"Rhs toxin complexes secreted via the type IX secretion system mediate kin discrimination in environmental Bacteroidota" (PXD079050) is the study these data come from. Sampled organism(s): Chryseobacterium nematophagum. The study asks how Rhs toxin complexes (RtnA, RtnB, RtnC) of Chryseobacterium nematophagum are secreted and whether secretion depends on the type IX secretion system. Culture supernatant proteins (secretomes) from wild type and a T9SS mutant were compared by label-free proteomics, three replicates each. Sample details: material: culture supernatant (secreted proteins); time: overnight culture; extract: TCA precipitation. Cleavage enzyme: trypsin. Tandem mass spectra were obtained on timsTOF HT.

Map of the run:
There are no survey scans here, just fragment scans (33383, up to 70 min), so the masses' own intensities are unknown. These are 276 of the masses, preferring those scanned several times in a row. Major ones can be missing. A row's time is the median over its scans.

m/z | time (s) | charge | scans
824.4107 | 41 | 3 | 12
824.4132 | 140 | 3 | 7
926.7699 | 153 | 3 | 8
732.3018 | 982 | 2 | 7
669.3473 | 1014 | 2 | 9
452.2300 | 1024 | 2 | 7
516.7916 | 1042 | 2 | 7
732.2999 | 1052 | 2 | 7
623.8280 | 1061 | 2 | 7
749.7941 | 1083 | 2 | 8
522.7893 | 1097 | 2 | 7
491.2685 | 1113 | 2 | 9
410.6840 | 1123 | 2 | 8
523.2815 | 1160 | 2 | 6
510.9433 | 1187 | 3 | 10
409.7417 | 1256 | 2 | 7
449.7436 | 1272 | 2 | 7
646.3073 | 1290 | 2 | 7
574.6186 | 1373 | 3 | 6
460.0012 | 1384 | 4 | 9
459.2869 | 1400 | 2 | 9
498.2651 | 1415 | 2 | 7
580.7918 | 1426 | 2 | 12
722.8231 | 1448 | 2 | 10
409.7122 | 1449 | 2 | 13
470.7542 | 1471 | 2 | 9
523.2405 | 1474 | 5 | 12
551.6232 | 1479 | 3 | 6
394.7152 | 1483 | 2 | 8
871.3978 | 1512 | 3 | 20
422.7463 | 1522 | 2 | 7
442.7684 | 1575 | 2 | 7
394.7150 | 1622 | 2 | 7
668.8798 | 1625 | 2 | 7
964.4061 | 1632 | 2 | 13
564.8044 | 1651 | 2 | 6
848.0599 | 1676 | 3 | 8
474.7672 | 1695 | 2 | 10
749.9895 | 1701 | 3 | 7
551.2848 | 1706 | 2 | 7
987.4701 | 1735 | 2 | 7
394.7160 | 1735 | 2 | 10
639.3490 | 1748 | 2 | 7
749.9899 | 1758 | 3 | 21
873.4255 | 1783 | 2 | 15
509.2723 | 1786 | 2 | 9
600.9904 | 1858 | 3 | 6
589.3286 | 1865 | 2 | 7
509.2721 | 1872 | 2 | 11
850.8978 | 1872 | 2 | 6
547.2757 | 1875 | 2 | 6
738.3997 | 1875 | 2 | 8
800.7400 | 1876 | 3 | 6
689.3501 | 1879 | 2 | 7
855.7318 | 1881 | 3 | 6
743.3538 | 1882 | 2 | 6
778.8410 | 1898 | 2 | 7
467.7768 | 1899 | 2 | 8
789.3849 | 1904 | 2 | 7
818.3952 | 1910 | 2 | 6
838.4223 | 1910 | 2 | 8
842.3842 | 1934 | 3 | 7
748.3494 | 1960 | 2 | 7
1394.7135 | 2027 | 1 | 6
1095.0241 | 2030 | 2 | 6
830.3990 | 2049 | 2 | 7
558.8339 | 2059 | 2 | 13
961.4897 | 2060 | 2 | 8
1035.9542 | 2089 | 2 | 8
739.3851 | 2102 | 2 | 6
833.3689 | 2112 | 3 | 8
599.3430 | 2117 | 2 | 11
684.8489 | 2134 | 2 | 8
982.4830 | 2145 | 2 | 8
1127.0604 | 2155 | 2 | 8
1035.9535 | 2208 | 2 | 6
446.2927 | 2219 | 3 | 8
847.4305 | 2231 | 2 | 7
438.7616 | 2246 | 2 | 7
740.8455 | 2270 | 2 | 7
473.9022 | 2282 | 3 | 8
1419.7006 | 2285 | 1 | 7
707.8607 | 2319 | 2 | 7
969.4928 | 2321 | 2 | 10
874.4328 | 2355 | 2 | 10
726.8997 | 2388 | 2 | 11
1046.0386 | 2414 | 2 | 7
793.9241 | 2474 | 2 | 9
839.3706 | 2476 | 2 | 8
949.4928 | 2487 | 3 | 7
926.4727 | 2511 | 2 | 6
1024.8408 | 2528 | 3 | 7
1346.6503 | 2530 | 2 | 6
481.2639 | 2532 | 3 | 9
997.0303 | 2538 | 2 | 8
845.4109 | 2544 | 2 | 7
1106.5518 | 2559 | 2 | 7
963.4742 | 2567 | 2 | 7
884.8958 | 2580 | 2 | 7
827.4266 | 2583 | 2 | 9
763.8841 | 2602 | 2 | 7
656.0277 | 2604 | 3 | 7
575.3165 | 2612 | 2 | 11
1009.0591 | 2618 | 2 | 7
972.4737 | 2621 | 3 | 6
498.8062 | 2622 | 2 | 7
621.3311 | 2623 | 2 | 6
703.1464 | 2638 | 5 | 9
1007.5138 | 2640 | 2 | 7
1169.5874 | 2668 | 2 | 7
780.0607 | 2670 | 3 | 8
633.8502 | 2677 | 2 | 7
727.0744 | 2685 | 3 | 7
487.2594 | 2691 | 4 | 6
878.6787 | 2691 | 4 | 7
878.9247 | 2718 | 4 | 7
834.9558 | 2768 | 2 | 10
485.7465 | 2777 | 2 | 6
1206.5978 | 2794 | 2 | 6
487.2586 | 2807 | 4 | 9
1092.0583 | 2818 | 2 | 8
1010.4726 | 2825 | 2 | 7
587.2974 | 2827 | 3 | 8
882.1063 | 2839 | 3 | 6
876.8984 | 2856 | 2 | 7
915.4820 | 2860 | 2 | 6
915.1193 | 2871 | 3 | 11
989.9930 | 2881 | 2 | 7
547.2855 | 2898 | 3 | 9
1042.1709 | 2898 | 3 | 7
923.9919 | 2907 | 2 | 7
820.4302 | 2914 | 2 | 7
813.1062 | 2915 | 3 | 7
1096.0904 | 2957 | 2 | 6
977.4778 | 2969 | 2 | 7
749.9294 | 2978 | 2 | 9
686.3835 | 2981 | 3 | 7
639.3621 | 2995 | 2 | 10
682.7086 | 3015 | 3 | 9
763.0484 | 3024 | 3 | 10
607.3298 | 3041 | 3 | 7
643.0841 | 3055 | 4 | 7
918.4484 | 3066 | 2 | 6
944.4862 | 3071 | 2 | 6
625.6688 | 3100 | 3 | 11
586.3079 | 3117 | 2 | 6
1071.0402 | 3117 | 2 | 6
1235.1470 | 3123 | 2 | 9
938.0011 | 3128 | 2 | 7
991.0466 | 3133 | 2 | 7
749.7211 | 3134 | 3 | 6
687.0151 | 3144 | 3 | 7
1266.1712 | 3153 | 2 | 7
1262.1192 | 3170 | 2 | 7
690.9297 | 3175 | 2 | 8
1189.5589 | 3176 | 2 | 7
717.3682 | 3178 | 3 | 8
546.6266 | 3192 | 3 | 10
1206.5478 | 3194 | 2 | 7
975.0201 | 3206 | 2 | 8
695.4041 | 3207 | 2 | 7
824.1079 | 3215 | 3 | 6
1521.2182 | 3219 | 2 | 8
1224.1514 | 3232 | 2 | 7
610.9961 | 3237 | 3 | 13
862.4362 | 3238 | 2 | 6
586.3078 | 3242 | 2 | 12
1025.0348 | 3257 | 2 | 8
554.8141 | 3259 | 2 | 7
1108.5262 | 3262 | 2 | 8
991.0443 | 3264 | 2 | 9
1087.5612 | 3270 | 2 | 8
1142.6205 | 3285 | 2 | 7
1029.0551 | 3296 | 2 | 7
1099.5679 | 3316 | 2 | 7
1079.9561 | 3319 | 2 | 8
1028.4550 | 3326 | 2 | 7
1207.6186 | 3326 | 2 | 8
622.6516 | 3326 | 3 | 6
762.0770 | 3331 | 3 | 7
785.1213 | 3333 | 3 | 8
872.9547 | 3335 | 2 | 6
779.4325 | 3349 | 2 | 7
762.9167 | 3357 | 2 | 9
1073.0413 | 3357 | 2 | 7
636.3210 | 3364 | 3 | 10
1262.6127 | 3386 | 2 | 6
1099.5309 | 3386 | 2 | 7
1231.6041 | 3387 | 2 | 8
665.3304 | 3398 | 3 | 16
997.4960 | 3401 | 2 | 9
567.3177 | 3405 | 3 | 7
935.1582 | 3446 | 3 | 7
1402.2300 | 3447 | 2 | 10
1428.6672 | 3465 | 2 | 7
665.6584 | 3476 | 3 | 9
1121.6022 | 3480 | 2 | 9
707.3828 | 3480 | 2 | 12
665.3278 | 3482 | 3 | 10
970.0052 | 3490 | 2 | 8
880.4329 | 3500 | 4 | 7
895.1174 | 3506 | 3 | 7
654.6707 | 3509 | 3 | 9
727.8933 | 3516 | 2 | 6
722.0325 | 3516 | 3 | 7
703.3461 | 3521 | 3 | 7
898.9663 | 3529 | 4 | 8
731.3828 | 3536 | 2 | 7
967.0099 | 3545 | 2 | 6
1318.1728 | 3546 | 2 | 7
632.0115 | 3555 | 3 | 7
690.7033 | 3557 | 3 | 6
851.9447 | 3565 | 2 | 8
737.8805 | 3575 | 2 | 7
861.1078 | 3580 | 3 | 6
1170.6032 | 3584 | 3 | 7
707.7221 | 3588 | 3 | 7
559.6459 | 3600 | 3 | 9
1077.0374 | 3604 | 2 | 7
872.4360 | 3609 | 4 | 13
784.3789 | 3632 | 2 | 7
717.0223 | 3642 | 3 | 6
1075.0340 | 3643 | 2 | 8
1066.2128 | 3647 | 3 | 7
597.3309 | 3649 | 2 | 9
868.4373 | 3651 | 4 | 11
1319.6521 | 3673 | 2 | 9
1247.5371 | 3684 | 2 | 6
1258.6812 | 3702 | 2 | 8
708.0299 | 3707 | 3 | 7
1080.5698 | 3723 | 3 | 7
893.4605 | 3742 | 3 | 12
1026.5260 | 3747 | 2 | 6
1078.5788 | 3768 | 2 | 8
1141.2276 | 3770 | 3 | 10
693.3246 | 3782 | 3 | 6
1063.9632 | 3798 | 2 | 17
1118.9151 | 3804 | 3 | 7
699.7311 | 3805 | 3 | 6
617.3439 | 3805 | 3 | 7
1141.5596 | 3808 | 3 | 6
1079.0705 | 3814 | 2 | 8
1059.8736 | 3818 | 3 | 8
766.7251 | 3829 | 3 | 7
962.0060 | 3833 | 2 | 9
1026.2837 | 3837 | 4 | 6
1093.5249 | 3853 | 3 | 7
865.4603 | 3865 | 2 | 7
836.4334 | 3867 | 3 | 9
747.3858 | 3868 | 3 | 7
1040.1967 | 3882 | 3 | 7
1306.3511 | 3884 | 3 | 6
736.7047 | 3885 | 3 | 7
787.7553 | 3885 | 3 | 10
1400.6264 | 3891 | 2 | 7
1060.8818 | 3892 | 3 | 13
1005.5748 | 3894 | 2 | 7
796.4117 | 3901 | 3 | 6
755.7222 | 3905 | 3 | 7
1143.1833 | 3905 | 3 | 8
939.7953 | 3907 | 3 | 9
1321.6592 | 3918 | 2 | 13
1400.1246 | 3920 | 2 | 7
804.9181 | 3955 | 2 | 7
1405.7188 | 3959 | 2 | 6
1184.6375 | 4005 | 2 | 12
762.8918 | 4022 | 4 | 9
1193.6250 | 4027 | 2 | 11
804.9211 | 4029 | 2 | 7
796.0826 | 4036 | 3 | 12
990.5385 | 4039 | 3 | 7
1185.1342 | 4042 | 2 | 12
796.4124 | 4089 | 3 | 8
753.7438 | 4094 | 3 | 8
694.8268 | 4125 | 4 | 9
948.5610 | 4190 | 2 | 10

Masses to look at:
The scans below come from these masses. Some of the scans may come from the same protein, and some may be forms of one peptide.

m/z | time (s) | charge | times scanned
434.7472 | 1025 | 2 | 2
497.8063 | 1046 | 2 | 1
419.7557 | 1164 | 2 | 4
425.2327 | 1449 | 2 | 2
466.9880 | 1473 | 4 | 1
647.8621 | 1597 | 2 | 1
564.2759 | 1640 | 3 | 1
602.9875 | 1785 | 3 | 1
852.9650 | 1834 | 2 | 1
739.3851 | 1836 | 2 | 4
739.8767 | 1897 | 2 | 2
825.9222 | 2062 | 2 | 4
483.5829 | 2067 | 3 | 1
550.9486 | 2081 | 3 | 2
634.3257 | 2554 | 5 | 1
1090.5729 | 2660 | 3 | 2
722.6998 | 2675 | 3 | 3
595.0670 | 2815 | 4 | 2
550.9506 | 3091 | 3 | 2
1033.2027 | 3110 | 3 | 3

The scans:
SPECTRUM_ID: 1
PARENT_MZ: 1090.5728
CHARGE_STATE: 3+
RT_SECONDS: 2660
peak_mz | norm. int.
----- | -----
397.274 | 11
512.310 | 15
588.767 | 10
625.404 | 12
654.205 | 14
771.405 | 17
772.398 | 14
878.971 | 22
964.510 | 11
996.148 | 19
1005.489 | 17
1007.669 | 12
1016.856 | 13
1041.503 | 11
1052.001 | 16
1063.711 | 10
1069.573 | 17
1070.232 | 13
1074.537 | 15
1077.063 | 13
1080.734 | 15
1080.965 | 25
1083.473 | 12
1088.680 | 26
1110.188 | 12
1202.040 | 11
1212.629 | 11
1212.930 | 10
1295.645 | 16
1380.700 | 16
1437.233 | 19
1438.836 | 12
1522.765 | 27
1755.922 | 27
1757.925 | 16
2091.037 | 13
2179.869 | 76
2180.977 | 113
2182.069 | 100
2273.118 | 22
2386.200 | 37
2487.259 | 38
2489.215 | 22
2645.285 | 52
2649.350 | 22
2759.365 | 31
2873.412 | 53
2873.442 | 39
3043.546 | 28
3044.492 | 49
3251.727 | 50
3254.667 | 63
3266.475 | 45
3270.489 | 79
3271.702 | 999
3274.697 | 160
Explained peaks: 771.41 -> y7, 1755.92 -> y16, 2487.26 -> y23, 2645.29 -> y25, 2873.41 -> y27, 1437.23 -> y27(2+), 3043.55 -> y29, 397.27 -> b4, 512.31 -> b5, 625.40 -> b6, 2091.04 -> b20, 2386.20 -> b23
Suggested sequence: IIGIDLGTTNSC(+57.02)VAVM(+15.99)EGKDPVVIPNAEGKR
Probability correct: 90%

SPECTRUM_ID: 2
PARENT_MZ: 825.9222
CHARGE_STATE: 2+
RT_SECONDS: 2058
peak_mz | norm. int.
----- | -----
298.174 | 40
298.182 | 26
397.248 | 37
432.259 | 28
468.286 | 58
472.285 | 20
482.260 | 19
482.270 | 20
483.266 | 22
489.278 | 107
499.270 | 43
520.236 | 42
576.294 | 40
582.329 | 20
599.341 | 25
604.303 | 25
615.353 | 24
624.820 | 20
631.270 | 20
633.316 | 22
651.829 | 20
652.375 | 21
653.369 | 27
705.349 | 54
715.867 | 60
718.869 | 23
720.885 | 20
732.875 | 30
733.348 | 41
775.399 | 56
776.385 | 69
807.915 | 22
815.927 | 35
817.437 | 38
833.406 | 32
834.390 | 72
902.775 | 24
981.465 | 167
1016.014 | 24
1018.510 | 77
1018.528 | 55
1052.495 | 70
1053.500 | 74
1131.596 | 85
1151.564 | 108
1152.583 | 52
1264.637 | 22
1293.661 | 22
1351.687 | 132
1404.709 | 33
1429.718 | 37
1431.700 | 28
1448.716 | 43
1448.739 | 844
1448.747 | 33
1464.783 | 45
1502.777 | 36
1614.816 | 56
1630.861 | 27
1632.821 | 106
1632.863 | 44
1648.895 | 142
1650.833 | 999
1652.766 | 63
Explained peaks: 432.26 -> y3, 489.28 -> y4, 604.30 -> y5, 733.35 -> y6, 834.39 -> y7, 981.47 -> y8, 1052.50 -> y9, 1151.56 -> y10, 576.29 -> y10(2+), 1264.64 -> y11, 1351.69 -> y12, 1448.74 -> y13, 775.40 -> y14(2+), 599.34 -> b6, 817.44 -> b8, 1431.70 -> y13-17, 715.87 -> y13-18(2+), 482.26 -> b5-18, 652.38 -> b7-18, 1650.83 -> p, 298.17 -> internal PSI, 397.25 -> internal PSIV, 615.35 -> internal PSIVAF, 1053.50 -> y9 M+1
Suggested sequence: TTPSIVAFTEDGERK
Probability correct: 99%

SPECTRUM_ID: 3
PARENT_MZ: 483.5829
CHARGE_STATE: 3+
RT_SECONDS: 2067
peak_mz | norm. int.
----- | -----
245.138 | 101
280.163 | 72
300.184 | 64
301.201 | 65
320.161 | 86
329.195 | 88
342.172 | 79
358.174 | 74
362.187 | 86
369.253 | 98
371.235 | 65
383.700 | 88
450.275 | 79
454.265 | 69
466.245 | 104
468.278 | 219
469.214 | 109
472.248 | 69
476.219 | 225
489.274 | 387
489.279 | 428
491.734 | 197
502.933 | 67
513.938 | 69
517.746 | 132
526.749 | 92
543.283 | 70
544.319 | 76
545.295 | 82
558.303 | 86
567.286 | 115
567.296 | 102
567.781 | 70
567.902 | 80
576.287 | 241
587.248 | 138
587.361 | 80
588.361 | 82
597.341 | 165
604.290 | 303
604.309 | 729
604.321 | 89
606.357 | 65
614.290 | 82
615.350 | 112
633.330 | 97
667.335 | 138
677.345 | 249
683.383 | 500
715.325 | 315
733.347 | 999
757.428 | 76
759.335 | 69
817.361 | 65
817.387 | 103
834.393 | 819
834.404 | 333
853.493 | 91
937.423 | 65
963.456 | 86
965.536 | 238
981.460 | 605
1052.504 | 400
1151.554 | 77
Against scan 2, the neutral mass is about 202.10 Da lighter. Shared peaks include that scan's y4, y5, y6, y7, y8, y9, y10 and y10(2+).
Explained peaks: 489.28 -> y4, 245.14 -> y4(2+), 604.31 -> y5, 733.35 -> y6, 834.39 -> y7, 981.46 -> y8, 1052.50 -> y9, 526.75 -> y9(2+), 1151.55 -> y10, 576.29 -> y10(2+), 468.28 -> b5, 615.35 -> b6, 472.25 -> y4-17, 715.33 -> y6-18, 358.17 -> y6-18(2+), 817.36 -> y7-17, 963.46 -> y8-18, 517.75 -> y9-18(2+), 567.29 -> y10-18(2+), 567.78 -> y10-17(2+), 667.34 -> y12-18(2+), 280.16 -> b3-18, 450.28 -> b5-18, 597.34 -> b6-18, 320.16 -> internal AFT
Suggested sequence: PSIVAFTEDGERK
Probability correct: 99%

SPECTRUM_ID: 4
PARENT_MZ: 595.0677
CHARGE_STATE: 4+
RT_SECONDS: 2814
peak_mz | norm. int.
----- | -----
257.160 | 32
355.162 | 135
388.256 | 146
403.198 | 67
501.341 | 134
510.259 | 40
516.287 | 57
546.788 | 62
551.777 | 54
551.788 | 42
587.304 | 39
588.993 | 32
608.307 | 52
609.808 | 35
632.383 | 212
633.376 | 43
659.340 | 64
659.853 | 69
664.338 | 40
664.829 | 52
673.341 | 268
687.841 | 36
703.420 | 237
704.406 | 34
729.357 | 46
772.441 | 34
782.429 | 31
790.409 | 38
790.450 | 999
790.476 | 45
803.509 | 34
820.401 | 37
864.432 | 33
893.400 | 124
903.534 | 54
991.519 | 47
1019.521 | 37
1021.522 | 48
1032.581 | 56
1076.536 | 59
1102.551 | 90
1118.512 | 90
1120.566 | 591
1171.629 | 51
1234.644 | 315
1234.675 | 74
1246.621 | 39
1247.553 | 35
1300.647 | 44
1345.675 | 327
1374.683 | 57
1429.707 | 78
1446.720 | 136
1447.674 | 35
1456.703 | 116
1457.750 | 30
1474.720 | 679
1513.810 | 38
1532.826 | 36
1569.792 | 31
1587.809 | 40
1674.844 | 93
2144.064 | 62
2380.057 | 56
Explained peaks: 388.26 -> y3, 501.34 -> y4, 632.38 -> y5, 703.42 -> y6, 790.45 -> y7, 903.53 -> y8, 1032.58 -> y9, 1019.52 -> b8, 510.26 -> b8(2+), 1120.57 -> b9, 1345.68 -> b11, 673.34 -> b11(2+), 1474.72 -> b12, 1587.81 -> b13, 1674.84 -> b14, 257.16 -> y2-18, 772.44 -> y7-18, 1102.55 -> b9-18, 551.78 -> b9-18(2+), 664.34 -> b11-18(2+), 664.83 -> b11-17(2+), 1456.70 -> b12-18, 729.36 -> b12-17(2+), 1569.79 -> b13-18, 864.43 -> b15-18(2+), 991.52 -> a8, 1446.72 -> a12, 355.16 -> internal PQE
Suggested sequence: VKIDDREYTPQEISAMILQK
Probability correct: 90%

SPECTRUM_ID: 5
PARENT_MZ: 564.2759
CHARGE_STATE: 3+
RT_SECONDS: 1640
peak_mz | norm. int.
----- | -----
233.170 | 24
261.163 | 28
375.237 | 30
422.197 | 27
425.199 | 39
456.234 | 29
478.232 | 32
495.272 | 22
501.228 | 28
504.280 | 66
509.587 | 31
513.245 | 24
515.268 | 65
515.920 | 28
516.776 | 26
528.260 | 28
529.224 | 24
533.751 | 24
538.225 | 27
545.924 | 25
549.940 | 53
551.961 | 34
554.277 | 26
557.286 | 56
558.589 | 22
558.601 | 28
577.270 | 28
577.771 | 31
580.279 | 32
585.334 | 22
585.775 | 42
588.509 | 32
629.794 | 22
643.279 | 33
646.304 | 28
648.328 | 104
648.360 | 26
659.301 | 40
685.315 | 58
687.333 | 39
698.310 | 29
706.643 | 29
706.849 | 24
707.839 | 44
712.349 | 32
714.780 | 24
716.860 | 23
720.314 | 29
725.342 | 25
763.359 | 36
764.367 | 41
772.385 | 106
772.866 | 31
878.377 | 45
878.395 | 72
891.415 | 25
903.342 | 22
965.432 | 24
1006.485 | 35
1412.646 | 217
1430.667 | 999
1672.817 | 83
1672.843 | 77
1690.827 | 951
Explained peaks: 375.24 -> y3, 504.28 -> y4, 648.33 -> y6, 763.36 -> y7, 878.38 -> y8, 1006.49 -> y9, 577.27 -> y10(2+), 687.33 -> y12(2+), 1430.67 -> y13, 772.39 -> y14(2+), 261.16 -> b2, 513.25 -> b9-18(2+), 585.78 -> b11-17(2+), 1412.65 -> b13-17, 558.60 -> p-17(3+), 1690.83 -> p, 528.26 -> internal HFKD, 577.77 -> y10(2+) M+1
Suggested sequence: FIGT(-18.01)HFKDDGSEISR
Probability correct: 85%
Also possible: another sequence or form (15%)

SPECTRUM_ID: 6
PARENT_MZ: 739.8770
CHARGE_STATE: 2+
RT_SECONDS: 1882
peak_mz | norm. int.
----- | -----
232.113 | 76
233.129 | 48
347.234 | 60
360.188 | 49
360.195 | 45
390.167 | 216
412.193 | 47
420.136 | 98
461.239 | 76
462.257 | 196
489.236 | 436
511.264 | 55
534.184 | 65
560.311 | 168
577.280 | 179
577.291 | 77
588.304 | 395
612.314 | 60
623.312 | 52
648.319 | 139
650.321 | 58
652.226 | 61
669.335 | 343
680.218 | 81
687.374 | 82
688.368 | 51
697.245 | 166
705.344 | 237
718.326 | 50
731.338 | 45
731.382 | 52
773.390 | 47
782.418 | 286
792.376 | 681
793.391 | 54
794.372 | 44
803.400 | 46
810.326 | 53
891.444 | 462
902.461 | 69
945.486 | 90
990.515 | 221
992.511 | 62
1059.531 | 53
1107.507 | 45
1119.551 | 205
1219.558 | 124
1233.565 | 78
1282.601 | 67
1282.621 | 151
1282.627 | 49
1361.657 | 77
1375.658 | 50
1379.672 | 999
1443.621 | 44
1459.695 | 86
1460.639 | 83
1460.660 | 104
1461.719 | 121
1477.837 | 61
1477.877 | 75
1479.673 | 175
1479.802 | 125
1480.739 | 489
Explained peaks: 347.23 -> y3, 462.26 -> y4, 577.28 -> y5, 648.32 -> y6, 705.34 -> y7, 792.38 -> y8, 891.44 -> y9, 990.52 -> y10, 1119.55 -> y11, 1282.62 -> y12, 1379.67 -> y13, 360.19 -> b3, 489.24 -> b4, 588.30 -> b5, 687.37 -> b6, 902.46 -> b9, 1233.57 -> b12, 1361.66 -> y13-18, 461.24 -> a4, 560.31 -> a5, 390.17 -> internal PYE
Suggested sequence: VPYEVVSGAN(+0.98)DTVK
Probability correct: 99%

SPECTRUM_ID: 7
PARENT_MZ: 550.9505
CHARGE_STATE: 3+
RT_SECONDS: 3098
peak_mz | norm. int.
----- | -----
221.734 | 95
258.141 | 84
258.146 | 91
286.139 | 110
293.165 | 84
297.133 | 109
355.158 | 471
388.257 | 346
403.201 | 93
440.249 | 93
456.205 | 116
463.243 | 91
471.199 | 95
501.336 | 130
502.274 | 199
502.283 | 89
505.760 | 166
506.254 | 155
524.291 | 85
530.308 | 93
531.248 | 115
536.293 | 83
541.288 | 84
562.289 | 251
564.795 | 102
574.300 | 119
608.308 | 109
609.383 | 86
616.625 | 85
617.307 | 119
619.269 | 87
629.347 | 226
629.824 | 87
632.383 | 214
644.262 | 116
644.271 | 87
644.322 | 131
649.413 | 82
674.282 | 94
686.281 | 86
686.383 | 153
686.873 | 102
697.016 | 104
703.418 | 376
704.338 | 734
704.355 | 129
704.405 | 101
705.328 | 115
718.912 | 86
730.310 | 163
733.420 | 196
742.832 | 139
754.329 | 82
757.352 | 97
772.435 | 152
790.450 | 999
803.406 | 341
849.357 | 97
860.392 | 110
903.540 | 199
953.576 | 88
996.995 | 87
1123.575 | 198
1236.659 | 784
Compared with scan 4, the neutral mass is about 726.41 Da lighter. Shared peaks include scan 4's y3, y4, y5, y6, y7 and y8. Moved by the same mass: that scan's b11 to 619.27 (b5 here).
Explained peaks: 388.26 -> y3, 501.34 -> y4, 632.38 -> y5, 703.42 -> y6, 790.45 -> y7, 903.54 -> y8, 629.35 -> y11(2+), 619.27 -> b5, 258.15 -> y2-17, 686.38 -> y6-17, 772.44 -> y7-18, 730.31 -> b6-18, 403.20 -> internal ISAM
Suggested sequence: EYTPQEISAMILQK
Probability correct: 99%

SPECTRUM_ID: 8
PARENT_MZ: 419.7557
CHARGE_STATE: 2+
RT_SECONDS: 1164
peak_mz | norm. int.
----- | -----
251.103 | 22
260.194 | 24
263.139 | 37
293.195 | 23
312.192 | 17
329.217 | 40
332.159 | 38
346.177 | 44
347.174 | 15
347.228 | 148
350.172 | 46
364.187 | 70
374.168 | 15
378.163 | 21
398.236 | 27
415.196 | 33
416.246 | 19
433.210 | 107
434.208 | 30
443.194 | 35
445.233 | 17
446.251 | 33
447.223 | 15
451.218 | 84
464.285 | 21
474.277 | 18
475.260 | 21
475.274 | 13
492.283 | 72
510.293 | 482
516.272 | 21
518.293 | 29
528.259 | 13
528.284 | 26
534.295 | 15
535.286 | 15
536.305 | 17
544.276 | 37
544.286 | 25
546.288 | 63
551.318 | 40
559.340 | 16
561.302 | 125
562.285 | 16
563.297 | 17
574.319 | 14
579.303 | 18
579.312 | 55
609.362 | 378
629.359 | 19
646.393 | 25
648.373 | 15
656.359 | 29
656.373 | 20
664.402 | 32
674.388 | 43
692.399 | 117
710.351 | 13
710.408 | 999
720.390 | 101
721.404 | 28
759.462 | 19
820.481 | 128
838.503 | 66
Explained peaks: 260.19 -> y2, 347.23 -> y3, 510.29 -> y4, 609.36 -> y5, 710.41 -> y6, 329.22 -> b3, 492.28 -> b4, 579.31 -> b5, 692.40 -> b6, 312.19 -> b3-17, 474.28 -> b4-18, 475.26 -> b4-17, 561.30 -> b5-18, 562.29 -> b5-17, 674.39 -> b6-18, 464.29 -> a4, 551.32 -> a5, 664.40 -> a6, 838.50 -> p, 251.10 -> internal YS, 263.14 -> internal VY, 332.16 -> internal VYS-18, 346.18 -> internal TVY-18, 350.17 -> internal VYS, 364.19 -> internal TVY, 451.22 -> internal TVYS
Suggested sequence: KTVYSIK
Probability correct: 99%

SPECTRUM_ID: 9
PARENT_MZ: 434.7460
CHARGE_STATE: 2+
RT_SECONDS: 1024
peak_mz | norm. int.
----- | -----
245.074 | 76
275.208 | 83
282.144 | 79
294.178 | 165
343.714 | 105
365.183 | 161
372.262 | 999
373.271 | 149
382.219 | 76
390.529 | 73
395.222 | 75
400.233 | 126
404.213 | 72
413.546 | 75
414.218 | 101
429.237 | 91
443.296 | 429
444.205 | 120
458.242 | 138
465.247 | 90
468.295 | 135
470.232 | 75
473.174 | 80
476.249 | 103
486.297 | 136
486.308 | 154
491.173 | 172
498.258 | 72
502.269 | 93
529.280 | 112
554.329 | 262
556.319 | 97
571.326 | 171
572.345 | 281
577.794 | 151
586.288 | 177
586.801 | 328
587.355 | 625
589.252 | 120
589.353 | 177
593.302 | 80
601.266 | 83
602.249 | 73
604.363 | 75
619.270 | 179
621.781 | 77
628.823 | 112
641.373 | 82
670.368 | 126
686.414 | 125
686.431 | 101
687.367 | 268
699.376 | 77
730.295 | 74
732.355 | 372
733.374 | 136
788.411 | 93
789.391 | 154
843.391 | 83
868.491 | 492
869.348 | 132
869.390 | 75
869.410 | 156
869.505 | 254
Explained peaks: 275.21 -> y2, 372.26 -> y3, 486.31 -> y4, 587.36 -> y5, 294.18 -> y5(2+), 686.41 -> y6, 343.71 -> y6(2+), 282.14 -> b3, 468.30 -> y4-18, 365.18 -> b4-18, 868.49 -> p
Suggested sequence: (-17.03)-QAVTNPKK
Probability correct: 99%

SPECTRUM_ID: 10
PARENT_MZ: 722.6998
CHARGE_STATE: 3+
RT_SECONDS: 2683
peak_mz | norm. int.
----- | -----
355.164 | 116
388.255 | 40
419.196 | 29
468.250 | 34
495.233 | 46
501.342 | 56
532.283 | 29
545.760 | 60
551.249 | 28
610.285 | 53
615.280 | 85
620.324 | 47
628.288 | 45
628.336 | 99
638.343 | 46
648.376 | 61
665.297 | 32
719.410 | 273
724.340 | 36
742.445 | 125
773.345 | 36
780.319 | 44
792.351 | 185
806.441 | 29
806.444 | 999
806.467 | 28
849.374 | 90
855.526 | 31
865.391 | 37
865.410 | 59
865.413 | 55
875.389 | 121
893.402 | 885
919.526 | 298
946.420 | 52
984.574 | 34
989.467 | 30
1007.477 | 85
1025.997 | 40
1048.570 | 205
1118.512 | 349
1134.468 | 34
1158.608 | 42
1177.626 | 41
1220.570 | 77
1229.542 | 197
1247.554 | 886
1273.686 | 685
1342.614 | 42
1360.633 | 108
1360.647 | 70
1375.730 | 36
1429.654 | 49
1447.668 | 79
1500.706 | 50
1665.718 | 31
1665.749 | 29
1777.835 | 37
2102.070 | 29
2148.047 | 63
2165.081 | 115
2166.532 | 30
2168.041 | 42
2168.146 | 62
Explained peaks: 388.26 -> y3, 501.34 -> y4, 648.38 -> y5, 719.41 -> y6, 806.44 -> y7, 919.53 -> y8, 1048.57 -> y9, 1273.69 -> y11, 792.35 -> b6, 893.40 -> b7, 1118.51 -> b9, 1247.55 -> b10, 1360.63 -> b11, 1447.67 -> b12, 724.34 -> b12(2+), 1665.75 -> b14, 742.45 -> y7-64, 855.53 -> y8-64, 984.57 -> y9-64, 1158.61 -> y10-18, 628.34 -> y11-18(2+), 875.39 -> b7-18, 551.25 -> b9-17(2+), 1229.54 -> b10-18, 615.28 -> b10-18(2+), 1342.61 -> b11-18, 1429.65 -> b12-18, 1500.71 -> b13-18, 865.41 -> a7, 419.20 -> internal ISAM(+15.99)
Suggested sequence: IDDREYTPQEISAM(+15.99)ILQK
Probability correct: 99%

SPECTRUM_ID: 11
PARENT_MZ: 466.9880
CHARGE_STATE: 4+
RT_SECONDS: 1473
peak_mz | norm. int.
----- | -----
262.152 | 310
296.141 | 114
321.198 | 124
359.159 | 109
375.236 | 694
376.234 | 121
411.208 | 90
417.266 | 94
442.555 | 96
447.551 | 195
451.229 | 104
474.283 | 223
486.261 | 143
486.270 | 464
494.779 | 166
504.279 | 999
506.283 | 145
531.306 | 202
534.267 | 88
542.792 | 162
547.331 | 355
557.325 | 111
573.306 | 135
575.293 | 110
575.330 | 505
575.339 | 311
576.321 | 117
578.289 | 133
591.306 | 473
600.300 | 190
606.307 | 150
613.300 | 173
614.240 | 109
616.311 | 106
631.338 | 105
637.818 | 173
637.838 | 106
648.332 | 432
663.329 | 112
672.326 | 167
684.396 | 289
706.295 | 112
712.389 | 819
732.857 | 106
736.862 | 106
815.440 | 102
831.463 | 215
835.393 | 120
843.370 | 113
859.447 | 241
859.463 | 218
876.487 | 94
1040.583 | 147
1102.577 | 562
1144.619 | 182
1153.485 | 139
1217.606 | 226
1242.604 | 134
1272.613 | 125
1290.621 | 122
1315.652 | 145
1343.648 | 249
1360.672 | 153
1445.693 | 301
Relative to scan 5, this peptide measures about 174.12 Da heavier. The peaks in common include scan 5's y3, y4 and y6.
Explained peaks: 262.15 -> y2, 375.24 -> y3, 504.28 -> y4, 591.31 -> y5, 648.33 -> y6, 1290.62 -> y11, 417.27 -> b3, 474.28 -> b4, 575.33 -> b5, 712.39 -> b6, 859.46 -> b7, 1102.58 -> b9, 1217.61 -> b10, 637.82 -> b11(2+), 486.27 -> y4-18, 573.31 -> y5-18, 1272.61 -> y11-18, 557.33 -> b5-18, 542.79 -> b9-18(2+), 600.30 -> b10-18(2+), 1343.65 -> b12-18, 672.33 -> b12-18(2+), 684.40 -> a6, 831.46 -> a7, 359.16 -> internal KDD
Suggested sequence: RFIGTHFKDDGSEISR
Probability correct: 99%

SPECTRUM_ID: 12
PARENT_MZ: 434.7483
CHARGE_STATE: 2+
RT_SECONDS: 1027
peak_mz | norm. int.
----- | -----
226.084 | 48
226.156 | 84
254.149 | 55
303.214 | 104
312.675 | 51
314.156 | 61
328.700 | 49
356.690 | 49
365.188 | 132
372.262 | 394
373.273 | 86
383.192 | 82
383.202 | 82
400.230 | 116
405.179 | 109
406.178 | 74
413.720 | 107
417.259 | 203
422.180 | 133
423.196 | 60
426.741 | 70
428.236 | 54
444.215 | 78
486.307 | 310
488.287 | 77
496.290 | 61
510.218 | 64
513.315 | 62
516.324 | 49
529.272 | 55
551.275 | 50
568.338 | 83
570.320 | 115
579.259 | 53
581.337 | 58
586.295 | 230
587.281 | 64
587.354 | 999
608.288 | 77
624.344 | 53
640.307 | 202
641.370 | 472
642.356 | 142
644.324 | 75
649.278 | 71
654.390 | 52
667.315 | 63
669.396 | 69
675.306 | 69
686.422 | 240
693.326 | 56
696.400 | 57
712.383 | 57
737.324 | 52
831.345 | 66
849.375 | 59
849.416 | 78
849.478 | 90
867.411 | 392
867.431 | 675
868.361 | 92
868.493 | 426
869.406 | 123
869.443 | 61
The same precursor as scan 9 and at about the same time. Recurring here: that scan's y3, y4, y5 and y6.
Explained peaks: 372.26 -> y3, 486.31 -> y4, 587.35 -> y5, 686.42 -> y6, 383.19 -> b4, 669.40 -> y6-17, 254.15 -> a3, 868.49 -> p
Suggested sequence: (-17.03)-QAVTNPKK
Probability correct: 95%

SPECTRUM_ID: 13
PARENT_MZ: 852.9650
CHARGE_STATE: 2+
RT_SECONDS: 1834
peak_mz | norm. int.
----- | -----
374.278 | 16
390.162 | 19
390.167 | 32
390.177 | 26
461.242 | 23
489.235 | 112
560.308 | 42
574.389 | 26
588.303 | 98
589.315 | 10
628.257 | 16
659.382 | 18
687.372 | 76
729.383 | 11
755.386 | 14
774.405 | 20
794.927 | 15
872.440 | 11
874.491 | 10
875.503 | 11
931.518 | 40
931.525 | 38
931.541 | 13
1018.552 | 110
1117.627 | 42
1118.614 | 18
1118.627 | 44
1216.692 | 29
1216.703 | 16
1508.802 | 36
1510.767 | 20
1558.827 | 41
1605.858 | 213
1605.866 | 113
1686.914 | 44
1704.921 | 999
Relative to scan 6, the neutral mass is about 226.18 Da heavier. Recurring here: scan 6's b4, b5 and b6. Moved by the same mass: scan 6's y6 to 874.49 (y8 here), y7 to 931.52 (y9 here), y8 to 1018.55 (y10 here), y9 to 1117.63 (y11 here), y10 to 1216.69 (y12 here).
Explained peaks: 374.28 -> y3, 574.39 -> y5, 874.49 -> y8, 931.52 -> y9, 1018.55 -> y10, 1117.63 -> y11, 1216.69 -> y12, 1508.80 -> y14, 1605.86 -> y15, 489.24 -> b4, 588.30 -> b5, 687.37 -> b6, 774.41 -> b7, 1558.83 -> b15, 794.93 -> y15-17(2+), 461.24 -> a4, 560.31 -> a5, 659.38 -> a6, 1704.92 -> p, 390.17 -> internal PYE, 1118.63 -> y11 M+1
Suggested sequence: VPYEVVSGANDTVKVK
Probability correct: 99%

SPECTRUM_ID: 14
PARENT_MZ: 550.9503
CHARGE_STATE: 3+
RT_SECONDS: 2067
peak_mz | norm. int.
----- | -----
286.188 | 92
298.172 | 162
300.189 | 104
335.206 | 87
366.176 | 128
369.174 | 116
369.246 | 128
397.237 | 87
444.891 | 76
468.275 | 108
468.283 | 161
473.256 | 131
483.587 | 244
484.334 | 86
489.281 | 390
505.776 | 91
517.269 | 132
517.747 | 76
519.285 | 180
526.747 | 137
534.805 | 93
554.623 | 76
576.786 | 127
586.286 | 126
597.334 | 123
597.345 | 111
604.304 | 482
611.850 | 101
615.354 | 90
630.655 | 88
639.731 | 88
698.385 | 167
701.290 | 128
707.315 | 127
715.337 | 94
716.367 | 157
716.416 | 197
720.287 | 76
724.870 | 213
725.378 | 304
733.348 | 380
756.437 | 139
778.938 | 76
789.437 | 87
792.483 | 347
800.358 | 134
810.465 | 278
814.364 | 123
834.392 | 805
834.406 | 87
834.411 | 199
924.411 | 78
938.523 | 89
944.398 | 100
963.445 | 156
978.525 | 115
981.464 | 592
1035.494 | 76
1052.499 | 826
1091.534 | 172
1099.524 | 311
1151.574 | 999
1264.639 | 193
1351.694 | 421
Same neutral mass as scan 2, at another charge and at about the same time. The peaks in common include scan 2's y5, y6, y7, y8, y9, y10, y11 and y12.
Explained peaks: 489.28 -> y4, 604.30 -> y5, 733.35 -> y6, 834.39 -> y7, 981.46 -> y8, 1052.50 -> y9, 526.75 -> y9(2+), 1151.57 -> y10, 1264.64 -> y11, 1351.69 -> y12, 724.87 -> y13(2+), 483.59 -> y13(3+), 517.27 -> y14(3+), 286.19 -> y2-17, 586.29 -> y5-18, 715.34 -> y6-18, 963.45 -> y8-18, 517.75 -> y9-18(2+), 716.37 -> y13-17(2+), 369.17 -> b4-18, 300.19 -> internal SIV, 468.28 -> internal PSIVA, 615.35 -> internal PSIVAF, 725.38 -> y13(2+) M+1
Suggested sequence: TTPSIVAFTEDGERK
Probability correct: 99%

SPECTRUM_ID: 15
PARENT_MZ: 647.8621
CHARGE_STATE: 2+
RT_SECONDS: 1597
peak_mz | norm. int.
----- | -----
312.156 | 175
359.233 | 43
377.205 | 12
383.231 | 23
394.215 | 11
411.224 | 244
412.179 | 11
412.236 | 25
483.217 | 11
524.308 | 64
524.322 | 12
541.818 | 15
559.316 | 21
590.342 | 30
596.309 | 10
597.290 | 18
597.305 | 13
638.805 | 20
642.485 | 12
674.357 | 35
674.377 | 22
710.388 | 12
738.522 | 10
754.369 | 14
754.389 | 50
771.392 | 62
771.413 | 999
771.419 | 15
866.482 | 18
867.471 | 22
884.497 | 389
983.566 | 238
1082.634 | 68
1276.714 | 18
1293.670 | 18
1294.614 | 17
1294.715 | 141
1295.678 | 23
Explained peaks: 674.36 -> y6, 771.41 -> y7, 884.50 -> y8, 983.57 -> y9, 1082.63 -> y10, 541.82 -> y10(2+), 590.34 -> y11(2+), 312.16 -> b3, 411.22 -> b4, 524.31 -> b5, 754.39 -> y7-17, 377.21 -> y7-18(2+), 866.48 -> y8-18, 867.47 -> y8-17, 383.23 -> a4, 1294.72 -> p
Suggested sequence: DPVVIPNAEGKR
Probability correct: 99%

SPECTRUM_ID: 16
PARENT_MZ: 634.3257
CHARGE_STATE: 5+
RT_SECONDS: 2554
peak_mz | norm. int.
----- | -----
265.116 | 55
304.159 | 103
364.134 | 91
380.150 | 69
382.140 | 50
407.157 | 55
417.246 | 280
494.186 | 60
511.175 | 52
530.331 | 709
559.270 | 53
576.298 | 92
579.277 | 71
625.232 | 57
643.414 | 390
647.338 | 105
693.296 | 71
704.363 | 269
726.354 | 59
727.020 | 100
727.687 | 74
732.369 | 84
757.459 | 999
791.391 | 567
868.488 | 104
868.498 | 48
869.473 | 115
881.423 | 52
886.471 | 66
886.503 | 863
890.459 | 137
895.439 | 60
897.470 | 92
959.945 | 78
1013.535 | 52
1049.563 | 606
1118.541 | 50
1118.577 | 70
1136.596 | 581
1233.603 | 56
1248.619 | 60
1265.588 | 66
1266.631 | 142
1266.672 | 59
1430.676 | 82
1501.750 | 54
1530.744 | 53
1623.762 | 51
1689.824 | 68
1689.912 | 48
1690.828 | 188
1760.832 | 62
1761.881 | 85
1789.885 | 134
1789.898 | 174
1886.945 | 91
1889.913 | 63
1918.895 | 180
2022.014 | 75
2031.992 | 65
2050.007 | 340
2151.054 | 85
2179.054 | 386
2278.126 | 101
Explained peaks: 576.30 -> y5, 647.34 -> y6, 704.36 -> y7, 791.39 -> y8, 890.46 -> y9, 1118.58 -> y11, 1118.54 -> b10, 1690.83 -> b15, 1789.89 -> b16, 895.44 -> b16(2+), 1886.95 -> b17, 2050.01 -> b18, 2179.05 -> b19, 727.02 -> b19(3+), 2278.13 -> b20, 559.27 -> y5-17, 1501.75 -> y28-18(2+), 1430.68 -> b13-17, 2031.99 -> b18-18, 2022.01 -> a18, 2151.05 -> a19
Suggested sequence: FIGTHFKDDGSEISRVPYEVVSGANDTVK
Probability correct: 90%
Likely interfering peptide: MSYENILLER (2+), giving 417.25 -> y3, 530.33 -> y4, 625.23 -> b5, 643.41 -> y5, 757.46 -> y6, 886.50 -> y7, 1049.56 -> y8, 1136.60 -> y9

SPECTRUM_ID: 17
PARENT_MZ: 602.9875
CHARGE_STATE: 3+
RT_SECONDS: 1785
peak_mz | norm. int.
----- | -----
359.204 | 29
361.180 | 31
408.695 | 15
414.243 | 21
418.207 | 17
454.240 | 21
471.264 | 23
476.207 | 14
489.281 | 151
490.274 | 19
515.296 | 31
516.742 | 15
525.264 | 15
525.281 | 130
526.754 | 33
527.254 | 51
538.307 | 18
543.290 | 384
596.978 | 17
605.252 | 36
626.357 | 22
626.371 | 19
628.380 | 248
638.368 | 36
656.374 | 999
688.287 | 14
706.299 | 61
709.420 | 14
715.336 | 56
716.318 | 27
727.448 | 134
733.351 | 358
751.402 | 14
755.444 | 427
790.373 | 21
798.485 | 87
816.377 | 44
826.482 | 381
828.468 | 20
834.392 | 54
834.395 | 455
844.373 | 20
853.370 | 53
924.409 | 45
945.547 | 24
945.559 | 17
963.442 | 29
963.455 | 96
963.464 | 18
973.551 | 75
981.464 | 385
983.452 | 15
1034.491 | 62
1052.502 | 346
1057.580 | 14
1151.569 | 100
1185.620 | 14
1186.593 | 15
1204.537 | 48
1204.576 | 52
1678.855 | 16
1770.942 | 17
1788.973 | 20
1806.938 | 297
Relative to scan 2, this peptide measures about 156.11 Da heavier. Shared peaks include that scan's y4, y6, y7, y8, y9 and y10. Shifted by that mass: that scan's b6 to 755.44 (b7 here), b8 to 973.55 (b9 here).
Explained peaks: 489.28 -> y4, 733.35 -> y6, 834.40 -> y7, 981.46 -> y8, 1052.50 -> y9, 526.75 -> y9(2+), 1151.57 -> y10, 359.20 -> b3, 543.29 -> b5, 656.37 -> b6, 755.44 -> b7, 826.48 -> b8, 973.55 -> b9, 414.24 -> y3-18, 471.26 -> y4-18, 715.34 -> y6-18, 716.32 -> y6-17, 816.38 -> y7-18, 408.70 -> y7-18(2+), 963.46 -> y8-18, 1034.49 -> y9-18, 525.28 -> b5-18, 638.37 -> b6-18, 1057.58 -> b10-17, 1185.62 -> b11-18, 515.30 -> a5, 628.38 -> a6, 727.45 -> a7, 798.49 -> a8, 945.56 -> a9, 596.98 -> p-18(3+), 1806.94 -> p
Suggested sequence: RTTPSIVAFTEDGERK
Probability correct: 99%

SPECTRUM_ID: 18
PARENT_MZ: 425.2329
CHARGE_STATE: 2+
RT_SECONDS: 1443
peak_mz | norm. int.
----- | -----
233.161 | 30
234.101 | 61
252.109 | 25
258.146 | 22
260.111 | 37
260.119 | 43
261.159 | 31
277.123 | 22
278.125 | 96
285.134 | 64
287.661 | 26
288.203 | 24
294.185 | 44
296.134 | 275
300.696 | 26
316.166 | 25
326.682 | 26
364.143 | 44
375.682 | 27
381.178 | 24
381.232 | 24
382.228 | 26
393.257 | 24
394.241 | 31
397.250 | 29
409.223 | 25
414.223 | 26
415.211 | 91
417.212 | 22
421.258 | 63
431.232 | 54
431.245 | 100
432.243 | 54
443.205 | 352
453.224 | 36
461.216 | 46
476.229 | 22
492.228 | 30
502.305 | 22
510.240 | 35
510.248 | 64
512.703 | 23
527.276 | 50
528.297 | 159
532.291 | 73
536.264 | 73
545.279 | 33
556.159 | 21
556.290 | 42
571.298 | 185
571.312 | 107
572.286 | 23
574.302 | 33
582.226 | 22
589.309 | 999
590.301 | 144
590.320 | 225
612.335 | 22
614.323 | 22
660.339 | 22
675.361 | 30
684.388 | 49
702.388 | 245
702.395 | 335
Explained peaks: 294.19 -> y2, 431.25 -> y3, 532.29 -> y4, 589.31 -> y5, 702.40 -> y6, 261.16 -> b2, 556.29 -> b5, 571.30 -> y5-18, 572.29 -> y5-17, 684.39 -> y6-18, 233.16 -> a2, 528.30 -> a5, 278.13 -> internal GTH-18, 296.13 -> internal GTH, 409.22 -> internal IGTH, 443.21 -> internal GTHF
Suggested sequence: FIGTHFK
Probability correct: 98%

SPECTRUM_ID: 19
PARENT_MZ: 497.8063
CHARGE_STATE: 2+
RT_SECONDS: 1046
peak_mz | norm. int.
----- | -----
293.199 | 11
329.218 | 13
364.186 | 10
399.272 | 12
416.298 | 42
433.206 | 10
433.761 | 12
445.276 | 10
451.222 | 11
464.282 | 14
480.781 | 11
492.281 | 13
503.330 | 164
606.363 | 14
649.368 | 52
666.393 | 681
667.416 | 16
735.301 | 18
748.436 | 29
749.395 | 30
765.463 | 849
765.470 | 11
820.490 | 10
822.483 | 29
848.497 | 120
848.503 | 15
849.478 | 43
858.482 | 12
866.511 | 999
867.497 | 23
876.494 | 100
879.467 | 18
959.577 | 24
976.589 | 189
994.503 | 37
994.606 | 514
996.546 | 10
Compared with scan 8, the neutral mass is about 156.10 Da heavier. Shared peaks include that scan's b3 and b4. Moved by the same mass: scan 8's y2 to 416.30 (y3 here), y3 to 503.33 (y4 here), y4 to 666.39 (y5 here), y5 to 765.46 (y6 here), y6 to 866.51 (y7 here).
Explained peaks: 416.30 -> y3, 503.33 -> y4, 666.39 -> y5, 765.46 -> y6, 866.51 -> y7, 433.76 -> y7(2+), 329.22 -> b3, 492.28 -> b4, 820.49 -> b7, 399.27 -> y3-17, 649.37 -> y5-17, 748.44 -> y6-17, 848.50 -> y7-18, 849.48 -> y7-17, 994.61 -> p, 364.19 -> internal TVY, 451.22 -> internal TVYS
Suggested sequence: KTVYSIKR
Probability correct: 99%

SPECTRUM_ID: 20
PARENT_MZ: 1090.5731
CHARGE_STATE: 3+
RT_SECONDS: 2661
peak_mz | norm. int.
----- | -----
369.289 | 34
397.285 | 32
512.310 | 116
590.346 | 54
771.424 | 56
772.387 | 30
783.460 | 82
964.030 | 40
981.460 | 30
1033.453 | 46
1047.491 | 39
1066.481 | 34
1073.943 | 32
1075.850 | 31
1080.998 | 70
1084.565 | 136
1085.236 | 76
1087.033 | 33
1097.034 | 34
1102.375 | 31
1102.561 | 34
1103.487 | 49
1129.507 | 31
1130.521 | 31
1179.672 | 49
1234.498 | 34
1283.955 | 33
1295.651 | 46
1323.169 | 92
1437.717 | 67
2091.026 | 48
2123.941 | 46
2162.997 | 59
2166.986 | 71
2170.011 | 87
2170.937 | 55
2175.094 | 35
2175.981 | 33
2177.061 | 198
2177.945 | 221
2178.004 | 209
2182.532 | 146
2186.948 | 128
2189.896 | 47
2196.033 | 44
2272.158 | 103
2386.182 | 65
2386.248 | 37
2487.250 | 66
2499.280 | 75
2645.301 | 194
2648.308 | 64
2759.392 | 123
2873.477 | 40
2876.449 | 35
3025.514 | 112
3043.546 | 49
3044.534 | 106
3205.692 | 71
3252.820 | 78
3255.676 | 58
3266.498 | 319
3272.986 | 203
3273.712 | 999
The same precursor as scan 1 and at about the same time. Recurring here: scan 1's b5, b20, b23, y23, y25 and y29.
Explained peaks: 771.42 -> y7, 1179.67 -> y11, 590.35 -> y11(2+), 2272.16 -> y21, 2487.25 -> y23, 2645.30 -> y25, 1323.17 -> y25(2+), 2873.48 -> y27, 3043.55 -> y29, 397.29 -> b4, 512.31 -> b5, 783.46 -> b8, 2091.03 -> b20, 2386.18 -> b23, 2499.28 -> b24, 3025.51 -> y29-18, 2170.01 -> b21-18, 369.29 -> a4, 1084.57 -> p-18(3+), 3044.53 -> y29 M+1
Suggested sequence: IIGIDLGTTNSC(+57.02)VAVM(+15.99)EGKDPVVIPNAEGKR
Probability correct: 90%

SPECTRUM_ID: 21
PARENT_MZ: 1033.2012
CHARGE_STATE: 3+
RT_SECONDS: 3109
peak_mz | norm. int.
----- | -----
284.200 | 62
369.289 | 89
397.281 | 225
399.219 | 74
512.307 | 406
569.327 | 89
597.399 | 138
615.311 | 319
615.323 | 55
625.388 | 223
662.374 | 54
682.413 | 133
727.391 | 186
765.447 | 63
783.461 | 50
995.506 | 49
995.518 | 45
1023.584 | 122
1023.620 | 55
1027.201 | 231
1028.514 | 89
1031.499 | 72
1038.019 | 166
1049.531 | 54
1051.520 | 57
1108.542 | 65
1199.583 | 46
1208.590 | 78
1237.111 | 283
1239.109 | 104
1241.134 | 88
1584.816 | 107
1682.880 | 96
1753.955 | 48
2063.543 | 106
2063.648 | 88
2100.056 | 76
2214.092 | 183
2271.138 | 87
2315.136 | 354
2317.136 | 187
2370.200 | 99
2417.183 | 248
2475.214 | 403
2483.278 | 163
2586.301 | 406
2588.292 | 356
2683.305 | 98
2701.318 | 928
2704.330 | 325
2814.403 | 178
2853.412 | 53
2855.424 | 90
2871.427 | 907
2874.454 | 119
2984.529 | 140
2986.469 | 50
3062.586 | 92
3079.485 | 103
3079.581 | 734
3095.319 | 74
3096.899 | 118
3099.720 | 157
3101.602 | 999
Relative to scan 1, this peptide measures about 172.11 Da lighter. Recurring here: that scan's b4 and b5. Moved by the same mass: scan 1's y23 to 2315.14 (y22 here), y27 to 2701.32 (y26 here), y29 to 2871.43 (y28 here).
Explained peaks: 615.31 -> y6, 1023.58 -> y10, 662.37 -> y13(2+), 1682.88 -> y16, 2100.06 -> y20, 2214.09 -> y21, 2315.14 -> y22, 1208.59 -> y23(2+), 1237.11 -> y24(2+), 2586.30 -> y25, 2701.32 -> y26, 2814.40 -> y27, 2871.43 -> y28, 2984.53 -> y29, 995.51 -> y29(3+), 284.20 -> b3, 397.28 -> b4, 512.31 -> b5, 625.39 -> b6, 682.41 -> b7, 783.46 -> b8, 1038.02 -> b20(2+), 2271.14 -> b22, 2370.20 -> b23, 2483.28 -> b24, 1199.58 -> y23-18(2+), 2683.31 -> y26-18, 2853.41 -> y28-18, 765.45 -> b8-18, 369.29 -> a4, 597.40 -> a6, 1027.20 -> p-18(3+)
Suggested sequence: IIGIDLGTTNSC(+57.02)VAVMEGKDPVVIPNAEGK
Probability correct: 99%

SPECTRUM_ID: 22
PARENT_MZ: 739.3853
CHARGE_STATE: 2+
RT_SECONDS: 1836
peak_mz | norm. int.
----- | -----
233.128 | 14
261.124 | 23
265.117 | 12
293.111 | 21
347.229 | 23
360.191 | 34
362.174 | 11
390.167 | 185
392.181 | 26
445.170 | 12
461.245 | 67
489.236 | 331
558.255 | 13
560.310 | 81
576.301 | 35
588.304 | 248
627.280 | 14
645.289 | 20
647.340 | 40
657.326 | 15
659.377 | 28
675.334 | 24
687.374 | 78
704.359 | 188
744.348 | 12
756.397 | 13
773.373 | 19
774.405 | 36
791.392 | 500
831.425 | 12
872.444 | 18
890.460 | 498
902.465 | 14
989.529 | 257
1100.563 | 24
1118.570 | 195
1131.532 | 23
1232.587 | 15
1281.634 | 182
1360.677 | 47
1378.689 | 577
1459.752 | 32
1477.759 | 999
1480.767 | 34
Relative to scan 6, this peptide measures about 0.98 Da lighter. Shared peaks include that scan's b3, b4, b5, b6, b9 and y3. Shifted by that mass: that scan's b12 to 1232.59, y5 to 576.30, y6 to 647.34, y7 to 704.36, y8 to 791.39.
Explained peaks: 347.23 -> y3, 576.30 -> y5, 647.34 -> y6, 704.36 -> y7, 791.39 -> y8, 890.46 -> y9, 989.53 -> y10, 1118.57 -> y11, 1281.63 -> y12, 1378.69 -> y13, 360.19 -> b3, 489.24 -> b4, 588.30 -> b5, 687.37 -> b6, 774.41 -> b7, 831.43 -> b8, 902.47 -> b9, 1131.53 -> b11, 1232.59 -> b12, 872.44 -> y9-18, 1100.56 -> y11-18, 1360.68 -> y13-18, 756.40 -> b7-18, 560.31 -> a5, 659.38 -> a6, 1477.76 -> p, 233.13 -> internal PY-28, 261.12 -> internal PY, 265.12 -> internal YE-28, 293.11 -> internal YE, 390.17 -> internal PYE, 392.18 -> internal YEV, 675.33 -> internal PYEVVS
Suggested sequence: VPYEVVSGANDTVK
Probability correct: 99%

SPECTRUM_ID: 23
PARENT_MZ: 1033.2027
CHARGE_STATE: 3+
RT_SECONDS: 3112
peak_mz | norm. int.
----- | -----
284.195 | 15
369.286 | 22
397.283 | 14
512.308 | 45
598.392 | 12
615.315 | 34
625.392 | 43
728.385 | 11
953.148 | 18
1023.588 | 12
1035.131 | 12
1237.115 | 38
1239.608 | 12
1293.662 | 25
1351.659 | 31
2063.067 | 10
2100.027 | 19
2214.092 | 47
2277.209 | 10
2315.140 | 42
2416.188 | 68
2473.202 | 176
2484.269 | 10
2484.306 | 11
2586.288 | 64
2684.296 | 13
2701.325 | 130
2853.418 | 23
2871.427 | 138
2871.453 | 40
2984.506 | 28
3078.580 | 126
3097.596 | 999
The same precursor as scan 21 and at about the same time. Recurring here: scan 21's y20, y21, y22, y24(2+), y25, y26, y28 and y29.
Explained peaks: 615.32 -> y6, 728.39 -> y7, 1023.59 -> y10, 2100.03 -> y20, 2214.09 -> y21, 2315.14 -> y22, 2416.19 -> y23, 2473.20 -> y24, 1237.12 -> y24(2+), 2586.29 -> y25, 1293.66 -> y25(2+), 2701.33 -> y26, 2871.43 -> y28, 2984.51 -> y29, 284.20 -> b3, 397.28 -> b4, 512.31 -> b5, 625.39 -> b6, 2684.30 -> y26-17, 2853.42 -> y28-18, 369.29 -> a4, 3097.60 -> p
Suggested sequence: IIGIDLGTTNSC(+57.02)VAVMEGKDPVVIPNAEGK
Probability correct: 90%

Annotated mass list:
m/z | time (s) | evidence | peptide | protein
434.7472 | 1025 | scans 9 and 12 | (-17.03)-QAVTNPKK | dnaK
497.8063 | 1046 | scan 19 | KTVYSIKR | dnaK
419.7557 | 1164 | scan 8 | KTVYSIK | dnaK
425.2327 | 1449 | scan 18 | FIGTHFK | dnaK
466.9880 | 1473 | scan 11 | RFIGTHFKDDGSEISR | dnaK
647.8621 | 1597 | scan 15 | DPVVIPNAEGKR | dnaK
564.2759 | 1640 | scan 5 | FIGT(-18.01)HFKDDGSEISR | dnaK
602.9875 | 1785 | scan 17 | RTTPSIVAFTEDGERK | dnaK
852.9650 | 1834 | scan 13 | VPYEVVSGANDTVKVK | dnaK
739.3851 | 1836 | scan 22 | VPYEVVSGANDTVK | dnaK
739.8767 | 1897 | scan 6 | VPYEVVSGAN(+0.98)DTVK | dnaK
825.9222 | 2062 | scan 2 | TTPSIVAFTEDGERK | dnaK
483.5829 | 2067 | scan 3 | PSIVAFTEDGERK | dnaK
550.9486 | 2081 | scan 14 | TTPSIVAFTEDGERK | dnaK
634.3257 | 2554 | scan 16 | FIGTHFKDDGSEISRVPYEVVSGANDTVK | dnaK
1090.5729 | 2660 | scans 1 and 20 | IIGIDLGTTNSC(+57.02)VAVM(+15.99)EGKDPVVIPNAEGKR | dnaK
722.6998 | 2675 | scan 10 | IDDREYTPQEISAM(+15.99)ILQK | dnaK
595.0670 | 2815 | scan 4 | VKIDDREYTPQEISAMILQK | dnaK
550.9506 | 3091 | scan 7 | EYTPQEISAMILQK | dnaK
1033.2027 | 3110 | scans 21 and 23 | IIGIDLGTTNSC(+57.02)VAVMEGKDPVVIPNAEGK | dnaK

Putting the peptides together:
- Scans 1, 2, 3, 4, 5, 6, 7, 8, 9, 10, 11, 12, 13, 14, 15, 16, 17, 18, 19, 20, 21, 22 and 23: 18 peptides of Chaperone protein DnaK (dnaK, A0A3M7LBM4). These scans cover residues 4-49 and 57-120 of its 630 residues.